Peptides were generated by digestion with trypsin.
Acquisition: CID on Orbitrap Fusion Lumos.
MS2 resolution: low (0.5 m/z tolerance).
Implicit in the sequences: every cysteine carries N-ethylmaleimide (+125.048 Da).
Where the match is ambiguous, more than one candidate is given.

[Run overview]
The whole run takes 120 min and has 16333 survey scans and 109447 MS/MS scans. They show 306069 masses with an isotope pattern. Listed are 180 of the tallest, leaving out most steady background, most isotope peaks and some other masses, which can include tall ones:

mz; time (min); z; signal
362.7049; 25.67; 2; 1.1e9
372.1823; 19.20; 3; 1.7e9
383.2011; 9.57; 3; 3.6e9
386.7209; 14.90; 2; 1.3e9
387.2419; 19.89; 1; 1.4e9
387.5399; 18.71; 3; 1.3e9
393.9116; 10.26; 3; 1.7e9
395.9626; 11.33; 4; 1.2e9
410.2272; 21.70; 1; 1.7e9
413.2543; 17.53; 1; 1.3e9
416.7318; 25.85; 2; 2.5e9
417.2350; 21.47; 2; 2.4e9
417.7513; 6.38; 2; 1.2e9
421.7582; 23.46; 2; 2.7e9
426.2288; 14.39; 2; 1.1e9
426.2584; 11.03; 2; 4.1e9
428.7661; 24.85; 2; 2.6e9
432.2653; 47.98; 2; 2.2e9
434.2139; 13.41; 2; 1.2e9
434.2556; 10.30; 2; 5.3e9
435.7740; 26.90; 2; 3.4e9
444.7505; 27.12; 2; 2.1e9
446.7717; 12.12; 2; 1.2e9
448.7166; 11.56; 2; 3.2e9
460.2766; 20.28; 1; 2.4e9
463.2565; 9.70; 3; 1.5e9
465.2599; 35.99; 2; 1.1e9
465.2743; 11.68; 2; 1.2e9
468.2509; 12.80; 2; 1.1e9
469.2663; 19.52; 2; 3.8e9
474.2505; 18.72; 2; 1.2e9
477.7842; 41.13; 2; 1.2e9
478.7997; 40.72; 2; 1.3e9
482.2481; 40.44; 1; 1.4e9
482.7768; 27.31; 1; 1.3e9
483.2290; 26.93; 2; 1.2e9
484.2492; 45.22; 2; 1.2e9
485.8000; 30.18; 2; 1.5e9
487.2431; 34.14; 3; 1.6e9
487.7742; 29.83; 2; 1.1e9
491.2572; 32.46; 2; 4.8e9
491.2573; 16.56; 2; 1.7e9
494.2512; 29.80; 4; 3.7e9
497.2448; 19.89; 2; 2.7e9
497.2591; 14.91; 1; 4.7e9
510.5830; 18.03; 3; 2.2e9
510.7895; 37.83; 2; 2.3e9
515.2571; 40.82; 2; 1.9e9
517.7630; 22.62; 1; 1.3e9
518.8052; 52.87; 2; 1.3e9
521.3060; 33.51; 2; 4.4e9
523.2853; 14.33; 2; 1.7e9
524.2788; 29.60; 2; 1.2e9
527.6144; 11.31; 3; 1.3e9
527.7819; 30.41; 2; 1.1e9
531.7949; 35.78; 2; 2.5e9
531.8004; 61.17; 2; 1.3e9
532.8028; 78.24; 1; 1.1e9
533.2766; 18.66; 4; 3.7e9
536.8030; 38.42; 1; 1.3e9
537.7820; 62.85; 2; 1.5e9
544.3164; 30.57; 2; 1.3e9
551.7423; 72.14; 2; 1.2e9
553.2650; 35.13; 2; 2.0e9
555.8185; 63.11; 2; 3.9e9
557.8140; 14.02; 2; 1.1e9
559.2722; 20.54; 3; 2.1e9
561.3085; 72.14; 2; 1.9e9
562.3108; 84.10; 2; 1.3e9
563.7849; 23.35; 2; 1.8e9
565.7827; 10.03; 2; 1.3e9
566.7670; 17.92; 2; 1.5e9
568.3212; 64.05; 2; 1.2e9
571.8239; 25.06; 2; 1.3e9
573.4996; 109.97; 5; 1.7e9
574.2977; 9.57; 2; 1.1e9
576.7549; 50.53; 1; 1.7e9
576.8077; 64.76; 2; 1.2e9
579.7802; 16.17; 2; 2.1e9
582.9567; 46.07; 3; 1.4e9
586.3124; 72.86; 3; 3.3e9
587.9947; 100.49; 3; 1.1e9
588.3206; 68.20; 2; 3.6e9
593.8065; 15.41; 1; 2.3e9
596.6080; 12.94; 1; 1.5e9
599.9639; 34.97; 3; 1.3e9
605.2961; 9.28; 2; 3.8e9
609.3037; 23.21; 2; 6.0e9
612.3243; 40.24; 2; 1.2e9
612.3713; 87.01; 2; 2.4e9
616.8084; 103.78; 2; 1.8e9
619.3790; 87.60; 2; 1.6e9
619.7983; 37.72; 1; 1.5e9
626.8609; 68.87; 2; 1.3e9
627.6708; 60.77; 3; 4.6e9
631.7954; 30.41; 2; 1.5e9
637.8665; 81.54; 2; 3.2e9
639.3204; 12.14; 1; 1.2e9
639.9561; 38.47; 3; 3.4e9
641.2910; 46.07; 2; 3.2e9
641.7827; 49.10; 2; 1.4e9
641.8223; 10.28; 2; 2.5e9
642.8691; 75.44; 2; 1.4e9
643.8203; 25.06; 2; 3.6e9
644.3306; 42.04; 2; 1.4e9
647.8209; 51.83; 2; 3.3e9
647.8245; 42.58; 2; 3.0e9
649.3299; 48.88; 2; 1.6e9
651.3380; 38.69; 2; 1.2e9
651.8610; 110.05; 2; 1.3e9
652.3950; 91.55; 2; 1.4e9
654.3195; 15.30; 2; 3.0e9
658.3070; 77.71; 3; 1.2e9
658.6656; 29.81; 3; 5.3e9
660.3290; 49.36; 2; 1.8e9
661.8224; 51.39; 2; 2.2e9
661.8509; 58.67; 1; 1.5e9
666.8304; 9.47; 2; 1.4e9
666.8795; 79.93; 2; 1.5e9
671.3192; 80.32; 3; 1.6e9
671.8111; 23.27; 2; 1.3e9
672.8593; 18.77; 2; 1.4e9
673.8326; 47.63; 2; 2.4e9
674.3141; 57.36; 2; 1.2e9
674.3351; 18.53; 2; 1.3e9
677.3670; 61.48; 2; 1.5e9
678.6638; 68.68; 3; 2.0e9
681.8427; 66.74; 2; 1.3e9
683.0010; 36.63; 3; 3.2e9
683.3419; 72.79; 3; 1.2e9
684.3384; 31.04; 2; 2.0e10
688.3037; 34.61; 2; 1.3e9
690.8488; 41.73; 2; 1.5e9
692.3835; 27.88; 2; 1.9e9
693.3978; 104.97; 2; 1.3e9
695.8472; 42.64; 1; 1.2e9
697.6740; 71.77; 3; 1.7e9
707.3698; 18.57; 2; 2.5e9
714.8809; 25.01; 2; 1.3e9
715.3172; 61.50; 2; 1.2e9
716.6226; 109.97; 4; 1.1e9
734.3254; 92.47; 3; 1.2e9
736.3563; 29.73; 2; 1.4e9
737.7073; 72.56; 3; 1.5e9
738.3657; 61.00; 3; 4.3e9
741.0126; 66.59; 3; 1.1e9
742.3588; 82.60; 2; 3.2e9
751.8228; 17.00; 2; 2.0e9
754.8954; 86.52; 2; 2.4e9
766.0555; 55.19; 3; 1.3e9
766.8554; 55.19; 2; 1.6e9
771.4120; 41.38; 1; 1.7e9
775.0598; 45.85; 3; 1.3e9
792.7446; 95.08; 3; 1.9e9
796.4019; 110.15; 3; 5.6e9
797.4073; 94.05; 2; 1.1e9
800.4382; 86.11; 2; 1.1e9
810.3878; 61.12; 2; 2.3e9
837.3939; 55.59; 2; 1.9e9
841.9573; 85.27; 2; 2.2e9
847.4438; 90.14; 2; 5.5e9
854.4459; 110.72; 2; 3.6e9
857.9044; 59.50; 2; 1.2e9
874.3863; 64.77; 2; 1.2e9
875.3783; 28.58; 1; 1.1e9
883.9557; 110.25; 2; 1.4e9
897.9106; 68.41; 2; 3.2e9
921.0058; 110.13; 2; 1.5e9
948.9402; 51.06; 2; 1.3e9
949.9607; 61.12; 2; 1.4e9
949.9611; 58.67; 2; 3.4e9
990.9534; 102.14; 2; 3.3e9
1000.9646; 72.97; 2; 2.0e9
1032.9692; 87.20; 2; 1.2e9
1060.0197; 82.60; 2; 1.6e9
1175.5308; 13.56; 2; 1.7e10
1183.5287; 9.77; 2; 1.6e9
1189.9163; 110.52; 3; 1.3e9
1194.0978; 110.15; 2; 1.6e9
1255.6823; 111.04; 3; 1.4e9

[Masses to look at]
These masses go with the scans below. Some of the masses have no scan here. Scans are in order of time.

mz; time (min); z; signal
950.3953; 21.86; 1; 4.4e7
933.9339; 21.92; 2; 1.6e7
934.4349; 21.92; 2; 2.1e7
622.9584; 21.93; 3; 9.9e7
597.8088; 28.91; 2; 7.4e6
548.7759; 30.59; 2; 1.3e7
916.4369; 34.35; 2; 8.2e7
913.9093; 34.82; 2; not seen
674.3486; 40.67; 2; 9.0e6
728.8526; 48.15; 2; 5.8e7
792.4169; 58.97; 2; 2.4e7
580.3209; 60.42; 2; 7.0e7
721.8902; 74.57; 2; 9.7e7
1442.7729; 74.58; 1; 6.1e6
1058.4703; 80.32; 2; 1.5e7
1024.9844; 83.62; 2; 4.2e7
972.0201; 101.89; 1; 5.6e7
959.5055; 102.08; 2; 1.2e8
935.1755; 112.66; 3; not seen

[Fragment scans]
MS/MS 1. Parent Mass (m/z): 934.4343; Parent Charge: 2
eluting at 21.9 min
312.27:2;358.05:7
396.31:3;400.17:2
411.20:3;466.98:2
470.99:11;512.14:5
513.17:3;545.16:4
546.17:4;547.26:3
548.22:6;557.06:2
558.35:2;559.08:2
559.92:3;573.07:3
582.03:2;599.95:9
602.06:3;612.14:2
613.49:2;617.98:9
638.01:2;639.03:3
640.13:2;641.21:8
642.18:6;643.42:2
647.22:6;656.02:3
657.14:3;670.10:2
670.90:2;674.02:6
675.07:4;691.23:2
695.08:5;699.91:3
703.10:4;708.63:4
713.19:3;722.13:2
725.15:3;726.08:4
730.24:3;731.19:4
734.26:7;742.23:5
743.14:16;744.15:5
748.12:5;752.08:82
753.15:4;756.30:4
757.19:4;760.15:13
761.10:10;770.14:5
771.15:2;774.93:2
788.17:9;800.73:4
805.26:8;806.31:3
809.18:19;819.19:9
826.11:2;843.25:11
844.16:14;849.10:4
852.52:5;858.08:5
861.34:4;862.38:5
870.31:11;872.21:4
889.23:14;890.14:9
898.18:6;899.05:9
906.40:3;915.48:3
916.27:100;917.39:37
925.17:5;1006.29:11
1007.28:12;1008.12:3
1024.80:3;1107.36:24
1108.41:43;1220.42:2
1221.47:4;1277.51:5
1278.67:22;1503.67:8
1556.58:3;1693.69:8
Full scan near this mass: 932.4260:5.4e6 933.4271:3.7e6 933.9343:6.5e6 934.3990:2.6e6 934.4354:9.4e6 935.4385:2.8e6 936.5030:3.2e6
Candidates, best first:
1. YSNPQGITYSDETVHR as its M+1 isotope (firm, 98%)
Fragment matches: 752.08 (y13²⁺), 1107.36 (y9), 809.18 (y14²⁺), 743.14 (b7-NH3), 760.15 (b7), 1007.28 (b9-NH3), 1006.29 (y8), 843.25 (y7), 641.21 (y5), 647.22 (b6), 512.14 (y4), 744.15 (b7-NH3 M+1), 1277.51 (y11), 742.23 (b7-H2O), 861.34 (b8), 756.30 (y6), 411.20 (y3), 1008.12 (b9-NH3 M+1), 573.07 (b5-NH3), 1220.42 (y10)

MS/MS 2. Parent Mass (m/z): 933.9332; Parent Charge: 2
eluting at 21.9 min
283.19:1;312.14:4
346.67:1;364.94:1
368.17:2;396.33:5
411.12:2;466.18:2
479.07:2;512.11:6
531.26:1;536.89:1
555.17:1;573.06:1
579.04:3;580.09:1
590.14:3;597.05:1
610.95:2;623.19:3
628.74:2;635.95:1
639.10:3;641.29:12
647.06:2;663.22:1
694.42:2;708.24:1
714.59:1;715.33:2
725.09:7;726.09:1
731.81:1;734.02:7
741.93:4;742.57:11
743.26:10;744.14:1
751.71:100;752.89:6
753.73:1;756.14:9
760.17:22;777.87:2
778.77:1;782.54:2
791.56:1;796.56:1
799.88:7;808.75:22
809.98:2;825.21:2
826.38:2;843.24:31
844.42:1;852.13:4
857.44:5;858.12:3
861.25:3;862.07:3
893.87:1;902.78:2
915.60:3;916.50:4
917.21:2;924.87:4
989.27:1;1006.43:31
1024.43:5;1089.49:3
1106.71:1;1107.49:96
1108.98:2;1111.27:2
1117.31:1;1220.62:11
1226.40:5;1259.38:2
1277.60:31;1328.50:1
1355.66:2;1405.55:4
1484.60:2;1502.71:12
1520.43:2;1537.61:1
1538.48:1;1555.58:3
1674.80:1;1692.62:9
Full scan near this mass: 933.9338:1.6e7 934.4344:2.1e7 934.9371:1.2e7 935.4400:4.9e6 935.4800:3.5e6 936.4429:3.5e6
Candidates, best first:
1. YSNPQGITYSDETVHR (firm, 99%)
Fragment matches: 751.71 (y13²⁺), 1107.49 (y9), 843.24 (y7), 1277.60 (y11), 1006.43 (y8), 808.75 (y14²⁺), 760.17 (b7), 641.29 (y5), 1502.71 (y13), 742.57 (b7-H2O or y13-H2O²⁺), 1220.62 (y10), 743.26 (b7-NH3), 1692.62 (b15), 756.14 (y6), 799.88 (y14-H2O²⁺), 512.11 (y4), 1024.43 (b9), 1226.40 (b11), 312.14 (y2), 1405.55 (y12), 924.87 (prec-H2O²⁺), 861.25 (b8), 590.14 (b5), 1089.49 (y9-H2O), 1555.58 (b14), 623.19 (y5-H2O), 1111.27 (b10), 1355.66 (b12), 1484.60 (y13-H2O), 826.38 (y7-NH3), 694.42 (y12-H2O²⁺), 744.14 (b7-NH3 M+1)

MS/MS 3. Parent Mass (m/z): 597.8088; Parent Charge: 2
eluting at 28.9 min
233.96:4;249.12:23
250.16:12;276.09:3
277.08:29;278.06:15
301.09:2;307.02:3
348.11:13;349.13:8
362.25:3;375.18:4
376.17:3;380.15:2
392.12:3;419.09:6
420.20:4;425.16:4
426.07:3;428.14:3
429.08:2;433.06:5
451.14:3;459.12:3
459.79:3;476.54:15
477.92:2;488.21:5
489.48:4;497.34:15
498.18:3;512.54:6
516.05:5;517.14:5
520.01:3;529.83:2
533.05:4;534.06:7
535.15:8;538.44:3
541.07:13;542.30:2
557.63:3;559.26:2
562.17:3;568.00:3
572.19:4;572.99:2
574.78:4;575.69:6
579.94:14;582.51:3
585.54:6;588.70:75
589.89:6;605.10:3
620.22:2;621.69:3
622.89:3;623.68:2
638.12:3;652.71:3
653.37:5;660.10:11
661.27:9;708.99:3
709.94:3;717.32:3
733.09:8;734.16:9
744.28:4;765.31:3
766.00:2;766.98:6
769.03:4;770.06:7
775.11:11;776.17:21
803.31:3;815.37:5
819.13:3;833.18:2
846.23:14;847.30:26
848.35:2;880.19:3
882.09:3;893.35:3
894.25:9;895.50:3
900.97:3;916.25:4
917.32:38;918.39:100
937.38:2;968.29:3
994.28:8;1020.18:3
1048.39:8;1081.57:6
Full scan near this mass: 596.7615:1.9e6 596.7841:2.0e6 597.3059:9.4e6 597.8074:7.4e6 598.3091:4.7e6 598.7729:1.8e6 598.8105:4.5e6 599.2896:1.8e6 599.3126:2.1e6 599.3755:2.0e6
Candidates, best first:
1. LYAADGDIVEK as its M+1 isotope (firm, 99%)
Fragment matches: 918.39 (b9), 917.32 (y9), 277.08 (b2), 249.12 (a2), 846.23 (y8), 348.11 (b3), 660.10 (y6), 775.11 (y7), 534.06 (b5), 419.09 (b4), 488.21 (y4), 375.18 (y3), 276.09 (y2)

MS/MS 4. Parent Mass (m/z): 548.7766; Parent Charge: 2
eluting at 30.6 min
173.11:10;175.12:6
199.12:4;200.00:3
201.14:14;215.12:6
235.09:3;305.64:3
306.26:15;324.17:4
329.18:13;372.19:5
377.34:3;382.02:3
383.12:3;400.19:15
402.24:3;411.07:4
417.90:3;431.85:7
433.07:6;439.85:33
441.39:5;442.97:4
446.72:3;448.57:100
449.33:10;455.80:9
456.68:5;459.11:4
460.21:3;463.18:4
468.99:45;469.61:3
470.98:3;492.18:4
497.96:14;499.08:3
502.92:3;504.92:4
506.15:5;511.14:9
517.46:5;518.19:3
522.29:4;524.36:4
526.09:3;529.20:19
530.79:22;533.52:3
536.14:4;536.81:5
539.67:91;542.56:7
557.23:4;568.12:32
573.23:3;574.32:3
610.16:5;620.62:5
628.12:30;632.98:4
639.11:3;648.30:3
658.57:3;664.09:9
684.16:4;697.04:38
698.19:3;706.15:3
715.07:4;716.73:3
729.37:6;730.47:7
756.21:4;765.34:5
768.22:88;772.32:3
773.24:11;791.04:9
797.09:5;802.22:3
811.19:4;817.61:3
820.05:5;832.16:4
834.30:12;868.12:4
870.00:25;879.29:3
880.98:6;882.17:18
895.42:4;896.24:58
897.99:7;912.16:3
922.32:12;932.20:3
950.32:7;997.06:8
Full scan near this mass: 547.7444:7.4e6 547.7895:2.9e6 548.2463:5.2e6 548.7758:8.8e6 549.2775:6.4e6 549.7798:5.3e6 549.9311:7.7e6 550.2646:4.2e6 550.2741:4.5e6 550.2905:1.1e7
Candidates, best first:
1. SLQAEVYMR (firm, 99%)
Fragment matches: 448.57 (y7²⁺), 539.67 (prec-H2O²⁺), 768.22 (y6), 896.24 (y7), 468.99 (y3), 697.04 (y5), 568.12 (y4), 628.12 (b6), 529.20 (b5), 306.26 (y2), 400.19 (b4), 201.14 (b2), 329.18 (b3), 922.32 (b8), 773.24 (b7-H2O), 173.11 (a2), 511.14 (b5-H2O), 791.04 (b7), 175.12 (y1), 610.16 (b6-H2O), 879.29 (y7-NH3), 382.02 (b4-H2O), 698.19 (y5 M+1)

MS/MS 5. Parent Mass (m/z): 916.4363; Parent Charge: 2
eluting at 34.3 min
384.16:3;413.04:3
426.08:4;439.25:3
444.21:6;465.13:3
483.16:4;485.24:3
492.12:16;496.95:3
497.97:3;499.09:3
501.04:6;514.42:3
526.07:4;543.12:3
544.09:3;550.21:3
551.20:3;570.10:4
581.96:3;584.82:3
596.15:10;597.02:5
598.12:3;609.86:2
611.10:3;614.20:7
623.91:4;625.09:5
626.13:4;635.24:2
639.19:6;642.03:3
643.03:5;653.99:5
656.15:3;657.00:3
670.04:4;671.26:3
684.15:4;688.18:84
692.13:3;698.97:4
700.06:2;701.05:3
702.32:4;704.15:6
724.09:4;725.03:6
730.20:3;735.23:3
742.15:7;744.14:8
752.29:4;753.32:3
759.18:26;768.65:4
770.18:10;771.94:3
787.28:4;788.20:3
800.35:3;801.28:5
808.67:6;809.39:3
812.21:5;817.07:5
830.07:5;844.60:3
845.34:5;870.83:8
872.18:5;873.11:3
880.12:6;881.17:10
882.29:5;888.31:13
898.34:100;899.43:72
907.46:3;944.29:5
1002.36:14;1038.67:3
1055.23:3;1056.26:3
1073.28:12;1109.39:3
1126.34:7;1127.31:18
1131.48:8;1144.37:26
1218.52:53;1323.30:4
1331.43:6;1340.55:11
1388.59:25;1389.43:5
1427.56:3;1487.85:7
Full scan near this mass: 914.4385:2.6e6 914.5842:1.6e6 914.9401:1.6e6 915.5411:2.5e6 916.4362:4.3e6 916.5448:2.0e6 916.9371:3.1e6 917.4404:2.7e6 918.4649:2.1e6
Candidates, best first:
1. NTEVGISENEAPVSTER (firm, 99%)
Fragment matches: 688.18 (y6), 1218.52 (y11), 759.18 (y7), 1144.37 (b11), 1388.59 (y13), 1127.31 (b11-NH3), 492.12 (y4), 1002.36 (y9), 888.31 (y8), 1073.28 (b10), 1340.55 (b13), 596.15 (b6-H2O), 1131.48 (y10), 744.14 (y14²⁺), 614.20 (b6), 1126.34 (b11-H2O), 444.21 (b4), 501.04 (b5), 944.29 (b9), 1389.43 (y13 M+1), 812.21 (b8-H2O), 483.16 (b5-H2O), 426.08 (b4-H2O), 684.15 (b7-NH3), 1427.56 (b14)

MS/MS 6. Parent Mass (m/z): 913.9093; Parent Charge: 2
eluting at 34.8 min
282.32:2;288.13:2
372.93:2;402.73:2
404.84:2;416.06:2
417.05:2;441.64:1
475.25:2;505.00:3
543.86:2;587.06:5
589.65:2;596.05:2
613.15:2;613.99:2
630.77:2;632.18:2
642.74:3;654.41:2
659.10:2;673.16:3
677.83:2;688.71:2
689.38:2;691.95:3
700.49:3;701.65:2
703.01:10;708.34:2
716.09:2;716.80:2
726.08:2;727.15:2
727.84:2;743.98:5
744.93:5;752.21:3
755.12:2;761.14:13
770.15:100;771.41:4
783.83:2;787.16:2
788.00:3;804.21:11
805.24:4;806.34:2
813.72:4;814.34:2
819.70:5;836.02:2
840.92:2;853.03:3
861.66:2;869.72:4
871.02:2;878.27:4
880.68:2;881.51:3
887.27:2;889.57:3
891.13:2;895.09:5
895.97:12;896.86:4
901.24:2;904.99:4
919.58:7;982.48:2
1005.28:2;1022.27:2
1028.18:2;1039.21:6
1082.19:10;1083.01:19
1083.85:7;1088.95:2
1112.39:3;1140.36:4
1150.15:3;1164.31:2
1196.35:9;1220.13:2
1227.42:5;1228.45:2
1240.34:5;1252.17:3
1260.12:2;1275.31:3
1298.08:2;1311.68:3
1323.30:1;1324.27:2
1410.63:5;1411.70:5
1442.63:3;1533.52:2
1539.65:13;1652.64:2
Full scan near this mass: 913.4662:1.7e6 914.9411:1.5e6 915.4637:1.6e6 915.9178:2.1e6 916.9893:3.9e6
Candidates, best first: unassigned

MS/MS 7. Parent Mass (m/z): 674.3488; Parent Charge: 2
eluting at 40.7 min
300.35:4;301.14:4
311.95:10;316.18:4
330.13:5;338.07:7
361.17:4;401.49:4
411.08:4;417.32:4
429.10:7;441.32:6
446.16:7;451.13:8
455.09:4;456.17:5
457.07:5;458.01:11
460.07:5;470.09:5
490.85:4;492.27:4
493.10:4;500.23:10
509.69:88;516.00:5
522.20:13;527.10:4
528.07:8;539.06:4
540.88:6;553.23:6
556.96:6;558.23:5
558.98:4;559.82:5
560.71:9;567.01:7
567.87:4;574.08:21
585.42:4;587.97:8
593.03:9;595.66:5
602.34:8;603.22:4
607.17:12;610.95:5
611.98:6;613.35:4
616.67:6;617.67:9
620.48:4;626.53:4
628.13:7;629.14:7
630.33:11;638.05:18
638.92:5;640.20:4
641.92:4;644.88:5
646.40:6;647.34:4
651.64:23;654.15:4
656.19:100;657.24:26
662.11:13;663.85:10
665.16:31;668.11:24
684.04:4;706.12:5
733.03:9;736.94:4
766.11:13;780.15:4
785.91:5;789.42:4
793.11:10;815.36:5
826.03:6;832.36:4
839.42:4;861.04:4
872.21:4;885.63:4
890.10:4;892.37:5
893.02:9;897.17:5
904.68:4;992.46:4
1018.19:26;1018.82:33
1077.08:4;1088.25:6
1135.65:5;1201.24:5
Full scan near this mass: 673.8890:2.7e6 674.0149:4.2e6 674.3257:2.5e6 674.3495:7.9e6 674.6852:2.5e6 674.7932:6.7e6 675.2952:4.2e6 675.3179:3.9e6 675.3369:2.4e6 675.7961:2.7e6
Candidates, best first:
1. LSEPQEAAALYR (firm, 99%)
Fragment matches: 509.69 (y9²⁺), 665.16 (prec-H2O²⁺), 1018.19 (y9), 574.08 (y10²⁺), 522.20 (y4), 793.11 (y7), 311.95 (b3-H2O), 593.03 (y5), 617.67 (y11²⁺), 451.13 (y3), 338.07 (y2), 826.03 (b8), 897.17 (b9), 527.10 (a5), 684.04 (b6)

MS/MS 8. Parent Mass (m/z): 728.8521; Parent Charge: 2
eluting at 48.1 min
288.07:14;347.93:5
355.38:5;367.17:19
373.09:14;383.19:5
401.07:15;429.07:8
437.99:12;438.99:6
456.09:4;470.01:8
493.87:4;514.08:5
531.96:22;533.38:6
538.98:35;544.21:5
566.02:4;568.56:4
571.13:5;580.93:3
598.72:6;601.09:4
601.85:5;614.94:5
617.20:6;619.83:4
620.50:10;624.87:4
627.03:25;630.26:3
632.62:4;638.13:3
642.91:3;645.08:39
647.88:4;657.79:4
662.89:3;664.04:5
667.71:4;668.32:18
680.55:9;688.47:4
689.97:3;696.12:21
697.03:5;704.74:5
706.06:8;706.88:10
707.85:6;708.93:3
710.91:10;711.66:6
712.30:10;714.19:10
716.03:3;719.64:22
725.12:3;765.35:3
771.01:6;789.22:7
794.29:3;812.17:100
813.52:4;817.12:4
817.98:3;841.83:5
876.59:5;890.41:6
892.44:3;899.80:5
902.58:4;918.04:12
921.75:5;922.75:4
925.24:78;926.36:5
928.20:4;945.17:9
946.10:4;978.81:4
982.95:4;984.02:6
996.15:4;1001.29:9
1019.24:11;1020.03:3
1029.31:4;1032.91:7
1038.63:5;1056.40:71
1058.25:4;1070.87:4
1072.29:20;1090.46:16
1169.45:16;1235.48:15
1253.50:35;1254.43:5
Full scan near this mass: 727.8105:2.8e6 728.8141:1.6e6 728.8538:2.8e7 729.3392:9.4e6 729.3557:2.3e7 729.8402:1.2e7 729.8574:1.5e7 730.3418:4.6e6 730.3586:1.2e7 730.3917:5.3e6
Candidates, best first:
1. TDALMLSGETAYGK (firm, 99%)
Fragment matches: 812.17 (y8), 925.24 (y9), 1056.40 (y10), 645.08 (b6), 1253.50 (b12), 538.98 (y5), 627.03 (b6-H2O), 531.96 (b5), 719.64 (prec-H2O²⁺), 1072.29 (b11-H2O), 367.17 (y3), 668.32 (y6), 1090.46 (b11), 1169.45 (y11), 1235.48 (b12-H2O), 401.07 (b4), 288.07 (b3), 373.09 (a4), 918.04 (b9), 437.99 (y4), 1019.24 (b10), 714.19 (b7-H2O), 1001.29 (b10-H2O), 789.22 (b8), 617.20 (a6), 514.08 (b5-H2O), 1254.43 (b12 M+1), 926.36 (y9 M+1), 725.12 (y7), 794.29 (y8-H2O)

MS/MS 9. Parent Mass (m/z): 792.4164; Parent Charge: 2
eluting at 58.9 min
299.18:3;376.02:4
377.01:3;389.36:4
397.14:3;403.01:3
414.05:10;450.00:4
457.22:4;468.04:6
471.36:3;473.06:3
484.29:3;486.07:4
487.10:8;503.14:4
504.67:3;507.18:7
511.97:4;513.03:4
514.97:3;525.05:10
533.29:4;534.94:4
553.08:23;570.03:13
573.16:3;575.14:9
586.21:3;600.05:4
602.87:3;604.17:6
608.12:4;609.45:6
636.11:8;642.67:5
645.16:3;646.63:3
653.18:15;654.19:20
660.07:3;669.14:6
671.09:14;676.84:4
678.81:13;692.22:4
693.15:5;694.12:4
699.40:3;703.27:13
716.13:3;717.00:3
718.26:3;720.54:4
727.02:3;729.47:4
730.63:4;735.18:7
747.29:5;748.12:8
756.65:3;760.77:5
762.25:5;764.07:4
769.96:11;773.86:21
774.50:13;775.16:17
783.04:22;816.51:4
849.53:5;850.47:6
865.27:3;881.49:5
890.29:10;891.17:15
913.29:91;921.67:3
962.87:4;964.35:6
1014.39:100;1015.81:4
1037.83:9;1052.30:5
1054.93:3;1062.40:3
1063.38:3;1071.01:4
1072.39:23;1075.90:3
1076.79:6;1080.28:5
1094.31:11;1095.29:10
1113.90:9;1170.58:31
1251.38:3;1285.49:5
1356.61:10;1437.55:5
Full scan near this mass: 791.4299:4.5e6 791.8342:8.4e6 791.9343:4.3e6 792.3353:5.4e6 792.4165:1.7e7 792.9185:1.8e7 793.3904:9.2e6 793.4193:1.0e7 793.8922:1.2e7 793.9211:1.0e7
Candidates, best first:
1. LNADGVTPIQADLEK (firm, 99%)
Fragment matches: 1014.39 (y9), 913.29 (y8), 1170.58 (y11), 553.08 (b6-NH3), 783.04 (prec-H2O²⁺), 654.19 (b7-NH3), 653.18 (b7-H2O), 671.09 (b7), 570.03 (b6), 678.81 (y13²⁺), 703.27 (y6), 414.05 (b4), 1356.61 (y13), 575.14 (y5), 487.10 (y4-NH3), 1437.55 (b14), 1285.49 (y12), 881.49 (b9), 1080.28 (b11), 486.07 (y4-H2O), 397.14 (b4-NH3), 1062.40 (b11-H2O), 299.18 (b3)

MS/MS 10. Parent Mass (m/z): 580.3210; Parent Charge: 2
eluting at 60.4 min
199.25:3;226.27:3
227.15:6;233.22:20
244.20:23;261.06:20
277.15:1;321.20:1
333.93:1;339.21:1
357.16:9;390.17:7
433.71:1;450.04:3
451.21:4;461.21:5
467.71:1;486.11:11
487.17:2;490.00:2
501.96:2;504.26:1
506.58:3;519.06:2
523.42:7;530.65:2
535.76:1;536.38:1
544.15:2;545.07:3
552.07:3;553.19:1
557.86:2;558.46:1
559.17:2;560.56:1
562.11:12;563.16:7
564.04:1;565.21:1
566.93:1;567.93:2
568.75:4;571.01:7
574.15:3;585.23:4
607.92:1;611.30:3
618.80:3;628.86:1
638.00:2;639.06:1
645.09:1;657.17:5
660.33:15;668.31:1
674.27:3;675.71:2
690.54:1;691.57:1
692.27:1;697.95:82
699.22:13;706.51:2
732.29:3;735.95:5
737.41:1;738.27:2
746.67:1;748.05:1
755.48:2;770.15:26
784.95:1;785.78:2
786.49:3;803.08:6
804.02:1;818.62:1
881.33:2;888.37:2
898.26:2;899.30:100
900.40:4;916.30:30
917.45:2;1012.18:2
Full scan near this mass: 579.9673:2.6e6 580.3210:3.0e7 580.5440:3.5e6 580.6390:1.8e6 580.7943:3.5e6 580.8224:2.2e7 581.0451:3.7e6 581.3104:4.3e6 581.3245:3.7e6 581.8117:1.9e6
Candidates, best first:
1. FLEANVEIPK (firm, 99%)
Fragment matches: 899.30 (y8), 916.30 (b8), 770.15 (y7), 244.20 (y2), 233.22 (a2), 261.06 (b2), 699.22 (y6), 486.11 (y4), 357.16 (y3), 390.17 (b3), 657.17 (b6-NH3), 461.21 (b4), 585.23 (y5), 900.40 (y8 M+1), 674.27 (b6), 881.33 (y8-H2O), 917.45 (b8 M+1), 487.17 (y4 M+1), 888.37 (a8)

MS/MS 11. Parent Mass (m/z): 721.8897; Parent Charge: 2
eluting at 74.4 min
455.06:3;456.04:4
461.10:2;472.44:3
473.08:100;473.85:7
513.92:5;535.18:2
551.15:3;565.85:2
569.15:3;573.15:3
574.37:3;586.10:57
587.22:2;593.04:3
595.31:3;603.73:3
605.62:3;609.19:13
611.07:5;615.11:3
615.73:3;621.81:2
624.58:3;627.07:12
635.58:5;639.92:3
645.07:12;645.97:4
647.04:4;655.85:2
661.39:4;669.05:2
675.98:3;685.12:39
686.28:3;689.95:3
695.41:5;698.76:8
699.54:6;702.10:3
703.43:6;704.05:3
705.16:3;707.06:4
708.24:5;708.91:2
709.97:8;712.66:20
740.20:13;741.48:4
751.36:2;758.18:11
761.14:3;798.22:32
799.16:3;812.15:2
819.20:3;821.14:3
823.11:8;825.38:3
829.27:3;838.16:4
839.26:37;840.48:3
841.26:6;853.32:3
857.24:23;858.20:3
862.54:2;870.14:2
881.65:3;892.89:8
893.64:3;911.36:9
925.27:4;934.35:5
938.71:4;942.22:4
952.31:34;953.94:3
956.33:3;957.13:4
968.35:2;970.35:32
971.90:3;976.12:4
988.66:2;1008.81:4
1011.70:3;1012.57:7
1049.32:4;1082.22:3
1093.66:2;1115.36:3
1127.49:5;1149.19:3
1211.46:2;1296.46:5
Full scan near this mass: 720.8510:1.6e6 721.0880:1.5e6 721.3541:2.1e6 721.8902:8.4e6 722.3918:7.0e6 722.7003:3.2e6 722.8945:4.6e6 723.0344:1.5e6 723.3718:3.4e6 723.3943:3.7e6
Candidates, best first:
1. ESVDTLIVIPNDK (firm, 99%)
Fragment matches: 473.08 (y4), 586.10 (y5), 685.12 (y6), 839.26 (b8-H2O), 952.31 (b9-H2O), 970.35 (b9), 798.22 (y7), 857.24 (b8), 712.66 (prec-H2O²⁺), 740.20 (b7-H2O), 645.07 (b6), 627.07 (b6-H2O), 758.18 (b7), 911.36 (y8), 1127.49 (y10), 513.92 (b5-H2O), 645.97 (b6 M+1), 686.28 (y6 M+1), 799.16 (y7 M+1), 455.06 (y4-H2O), 858.20 (b8 M+1), 587.22 (y5 M+1)

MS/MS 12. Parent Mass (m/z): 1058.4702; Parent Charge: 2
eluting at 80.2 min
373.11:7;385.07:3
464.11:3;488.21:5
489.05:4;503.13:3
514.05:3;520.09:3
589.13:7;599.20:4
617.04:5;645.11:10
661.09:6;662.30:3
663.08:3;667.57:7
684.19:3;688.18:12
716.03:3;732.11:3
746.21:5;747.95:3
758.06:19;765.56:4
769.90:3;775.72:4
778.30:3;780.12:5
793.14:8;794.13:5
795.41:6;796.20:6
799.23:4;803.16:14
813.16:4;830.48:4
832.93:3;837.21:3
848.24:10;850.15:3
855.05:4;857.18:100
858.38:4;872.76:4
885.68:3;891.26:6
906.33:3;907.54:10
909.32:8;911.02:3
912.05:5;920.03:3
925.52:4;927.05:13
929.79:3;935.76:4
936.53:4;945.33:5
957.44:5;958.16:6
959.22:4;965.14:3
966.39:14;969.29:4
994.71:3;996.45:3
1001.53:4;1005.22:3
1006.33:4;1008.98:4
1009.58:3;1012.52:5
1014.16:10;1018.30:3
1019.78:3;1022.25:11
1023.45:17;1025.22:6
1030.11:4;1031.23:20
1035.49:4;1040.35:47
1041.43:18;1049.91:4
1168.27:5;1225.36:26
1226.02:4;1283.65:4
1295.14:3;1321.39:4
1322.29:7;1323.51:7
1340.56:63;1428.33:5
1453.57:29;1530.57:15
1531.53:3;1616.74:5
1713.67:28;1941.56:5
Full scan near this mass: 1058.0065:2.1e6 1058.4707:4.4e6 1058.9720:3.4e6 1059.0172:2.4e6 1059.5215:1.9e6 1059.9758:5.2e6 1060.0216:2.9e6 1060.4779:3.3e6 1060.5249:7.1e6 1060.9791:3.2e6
Candidates, best first:
1. EDGTPYIDGDSYDVTDVVR (firm, 99%)
Fragment matches: 857.18 (y15²⁺), 1340.56 (y12), 1453.57 (y13), 1713.67 (y15), 1225.36 (y11), 758.06 (b7-H2O), 966.39 (y8), 803.16 (y7), 688.18 (y6), 645.11 (b6-H2O), 907.54 (y16²⁺), 848.24 (y15-H2O²⁺), 589.13 (y5), 373.11 (y3), 891.26 (b8), 1941.56 (b18), 488.21 (y4), 1168.27 (y10), 1616.74 (y14), 1428.33 (b13), 663.08 (b6), 385.07 (b4-H2O)

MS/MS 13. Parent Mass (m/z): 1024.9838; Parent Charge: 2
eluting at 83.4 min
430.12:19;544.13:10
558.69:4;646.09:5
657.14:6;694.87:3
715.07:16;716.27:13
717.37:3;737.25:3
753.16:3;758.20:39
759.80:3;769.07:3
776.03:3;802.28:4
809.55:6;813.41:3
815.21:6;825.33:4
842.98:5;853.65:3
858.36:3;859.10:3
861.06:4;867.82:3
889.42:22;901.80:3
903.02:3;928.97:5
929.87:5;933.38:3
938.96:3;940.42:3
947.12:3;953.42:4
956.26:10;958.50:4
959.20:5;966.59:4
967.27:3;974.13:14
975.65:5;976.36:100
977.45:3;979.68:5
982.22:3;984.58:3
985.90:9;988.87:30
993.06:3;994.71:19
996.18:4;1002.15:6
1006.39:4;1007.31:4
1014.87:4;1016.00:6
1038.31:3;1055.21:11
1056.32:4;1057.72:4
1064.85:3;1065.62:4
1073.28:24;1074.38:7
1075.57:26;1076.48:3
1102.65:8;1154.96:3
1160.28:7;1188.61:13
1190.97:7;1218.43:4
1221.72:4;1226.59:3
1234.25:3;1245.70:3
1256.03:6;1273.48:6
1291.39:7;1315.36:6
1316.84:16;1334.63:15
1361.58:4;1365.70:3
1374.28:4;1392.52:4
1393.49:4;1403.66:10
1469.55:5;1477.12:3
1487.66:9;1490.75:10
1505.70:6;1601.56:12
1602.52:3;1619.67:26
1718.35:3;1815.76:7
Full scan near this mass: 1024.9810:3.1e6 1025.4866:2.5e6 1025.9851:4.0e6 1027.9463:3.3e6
Candidates, best first:
1. SCDQSSQLVSMTLNPVSK (firm, 99%)
Fragment matches: 976.36 (y9), 758.20 (y7), 1619.67 (b14), 1075.57 (y10), 1073.28 (b9), 889.42 (y8), 430.12 (y4), 1316.84 (y12), 715.07 (b6-H2O), 974.13 (b8), 1188.61 (y11), 1601.56 (b14-H2O), 1055.21 (b9-H2O), 1403.66 (y13), 1490.75 (y14), 956.26 (b8-H2O), 544.13 (y5), 1487.66 (b13-H2O), 1074.38 (b9 M+1), 1160.28 (b10), 1815.76 (b16), 1291.39 (b11), 1505.70 (b13), 1273.48 (b11-H2O), 646.09 (b5), 1392.52 (b12), 958.50 (y9-H2O), 1393.49 (b12 M+1), 977.45 (y9 M+1), 1076.48 (y10 M+1)

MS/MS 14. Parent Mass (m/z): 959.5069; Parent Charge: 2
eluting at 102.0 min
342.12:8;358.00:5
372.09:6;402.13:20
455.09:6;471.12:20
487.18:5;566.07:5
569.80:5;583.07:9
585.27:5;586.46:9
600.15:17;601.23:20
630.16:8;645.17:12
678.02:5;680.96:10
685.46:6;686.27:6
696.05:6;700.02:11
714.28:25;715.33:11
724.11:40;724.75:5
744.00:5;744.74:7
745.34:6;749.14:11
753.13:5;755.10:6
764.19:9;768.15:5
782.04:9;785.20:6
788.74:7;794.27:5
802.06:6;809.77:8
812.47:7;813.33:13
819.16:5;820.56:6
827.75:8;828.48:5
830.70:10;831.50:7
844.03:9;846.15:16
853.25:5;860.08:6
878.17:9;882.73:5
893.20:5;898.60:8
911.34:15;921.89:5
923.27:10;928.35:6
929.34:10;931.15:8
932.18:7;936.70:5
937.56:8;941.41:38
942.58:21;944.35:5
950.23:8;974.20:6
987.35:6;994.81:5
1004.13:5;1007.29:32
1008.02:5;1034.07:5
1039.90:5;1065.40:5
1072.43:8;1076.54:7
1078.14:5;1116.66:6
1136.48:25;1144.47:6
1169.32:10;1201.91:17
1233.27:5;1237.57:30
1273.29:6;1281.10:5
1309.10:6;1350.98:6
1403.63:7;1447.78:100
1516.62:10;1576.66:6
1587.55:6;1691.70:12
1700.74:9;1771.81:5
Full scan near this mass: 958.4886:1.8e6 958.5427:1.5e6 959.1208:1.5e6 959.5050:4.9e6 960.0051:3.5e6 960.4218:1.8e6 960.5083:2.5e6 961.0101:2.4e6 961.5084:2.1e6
Candidates, best first:
1. ILDEPLTEEEYAIAIAK (firm, 99%)
Fragment matches: 1447.78 (y13), 724.11 (y13²⁺), 1007.29 (y9), 1237.57 (y11), 1136.48 (y10), 402.13 (y4), 471.12 (b4), 846.15 (y15²⁺), 911.34 (b8), 1691.70 (y15), 749.14 (y7), 1169.32 (b10), 680.96 (b6), 1516.62 (b13), 1700.74 (b15), 782.04 (b7), 878.17 (y8), 764.19 (b7-H2O), 586.46 (y6), 342.12 (b3), 1403.63 (b12), 788.74 (y14²⁺), 1587.55 (b14), 1576.66 (y14), 1771.81 (b16), 893.20 (b8-H2O)

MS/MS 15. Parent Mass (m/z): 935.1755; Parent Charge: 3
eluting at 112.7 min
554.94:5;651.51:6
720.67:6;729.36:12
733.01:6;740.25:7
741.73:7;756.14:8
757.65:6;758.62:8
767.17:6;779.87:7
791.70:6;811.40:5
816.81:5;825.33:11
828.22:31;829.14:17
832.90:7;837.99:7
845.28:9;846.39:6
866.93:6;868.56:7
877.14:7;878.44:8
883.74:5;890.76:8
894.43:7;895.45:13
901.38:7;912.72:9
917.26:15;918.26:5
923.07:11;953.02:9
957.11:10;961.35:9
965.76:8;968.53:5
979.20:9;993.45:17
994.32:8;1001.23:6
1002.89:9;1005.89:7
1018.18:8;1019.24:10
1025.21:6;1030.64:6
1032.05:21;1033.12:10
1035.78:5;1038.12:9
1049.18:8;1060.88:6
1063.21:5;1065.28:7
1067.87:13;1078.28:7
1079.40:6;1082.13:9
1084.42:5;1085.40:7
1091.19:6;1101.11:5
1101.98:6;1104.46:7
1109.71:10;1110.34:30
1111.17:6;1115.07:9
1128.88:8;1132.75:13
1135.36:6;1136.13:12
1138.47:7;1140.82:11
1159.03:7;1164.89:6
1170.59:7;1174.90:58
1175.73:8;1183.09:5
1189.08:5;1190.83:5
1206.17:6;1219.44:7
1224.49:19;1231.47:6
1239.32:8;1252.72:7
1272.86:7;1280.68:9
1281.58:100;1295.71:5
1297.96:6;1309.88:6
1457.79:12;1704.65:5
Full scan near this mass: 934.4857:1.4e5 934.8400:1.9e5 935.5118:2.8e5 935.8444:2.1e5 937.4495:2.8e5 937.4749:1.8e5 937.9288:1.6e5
Candidates, best first:
1. IQNVEGVEVVAINDLTDPAMLAHLLK as its M+1 isotope (good, 90%)
Fragment matches: 1281.58 (y24²⁺), 1174.90 (y22²⁺), 1110.34 (y21²⁺), 1032.05 (y19²⁺), 1224.49 (y23²⁺), 993.45 (y9), 825.33 (y7), 878.44 (y8-H2O), 994.32 (y9 M+1), 1138.47 (b11), 868.56 (y16²⁺), 740.25 (b7), 832.90 (y15²⁺), 968.53 (b9)

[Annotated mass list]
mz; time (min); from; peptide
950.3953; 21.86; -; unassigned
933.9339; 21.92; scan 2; YSNPQGITYSDETVHR
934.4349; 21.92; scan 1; YSNPQGITYSDETVHR as its M+1 isotope
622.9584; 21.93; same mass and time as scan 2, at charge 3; YSNPQGITYSDETVHR
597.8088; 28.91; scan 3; LYAADGDIVEK as its M+1 isotope
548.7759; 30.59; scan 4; SLQAEVYMR
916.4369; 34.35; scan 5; NTEVGISENEAPVSTER
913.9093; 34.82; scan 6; unassigned
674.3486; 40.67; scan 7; LSEPQEAAALYR
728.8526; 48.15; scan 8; TDALMLSGETAYGK
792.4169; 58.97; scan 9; LNADGVTPIQADLEK
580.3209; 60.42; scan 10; FLEANVEIPK
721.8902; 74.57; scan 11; ESVDTLIVIPNDK
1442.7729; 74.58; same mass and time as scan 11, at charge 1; ESVDTLIVIPNDK
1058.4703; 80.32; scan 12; EDGTPYIDGDSYDVTDVVR
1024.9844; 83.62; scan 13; SCDQSSQLVSMTLNPVSK
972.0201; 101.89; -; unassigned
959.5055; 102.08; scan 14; ILDEPLTEEEYAIAIAK
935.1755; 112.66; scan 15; IQNVEGVEVVAINDLTDPAMLAHLLK as its M+1 isotope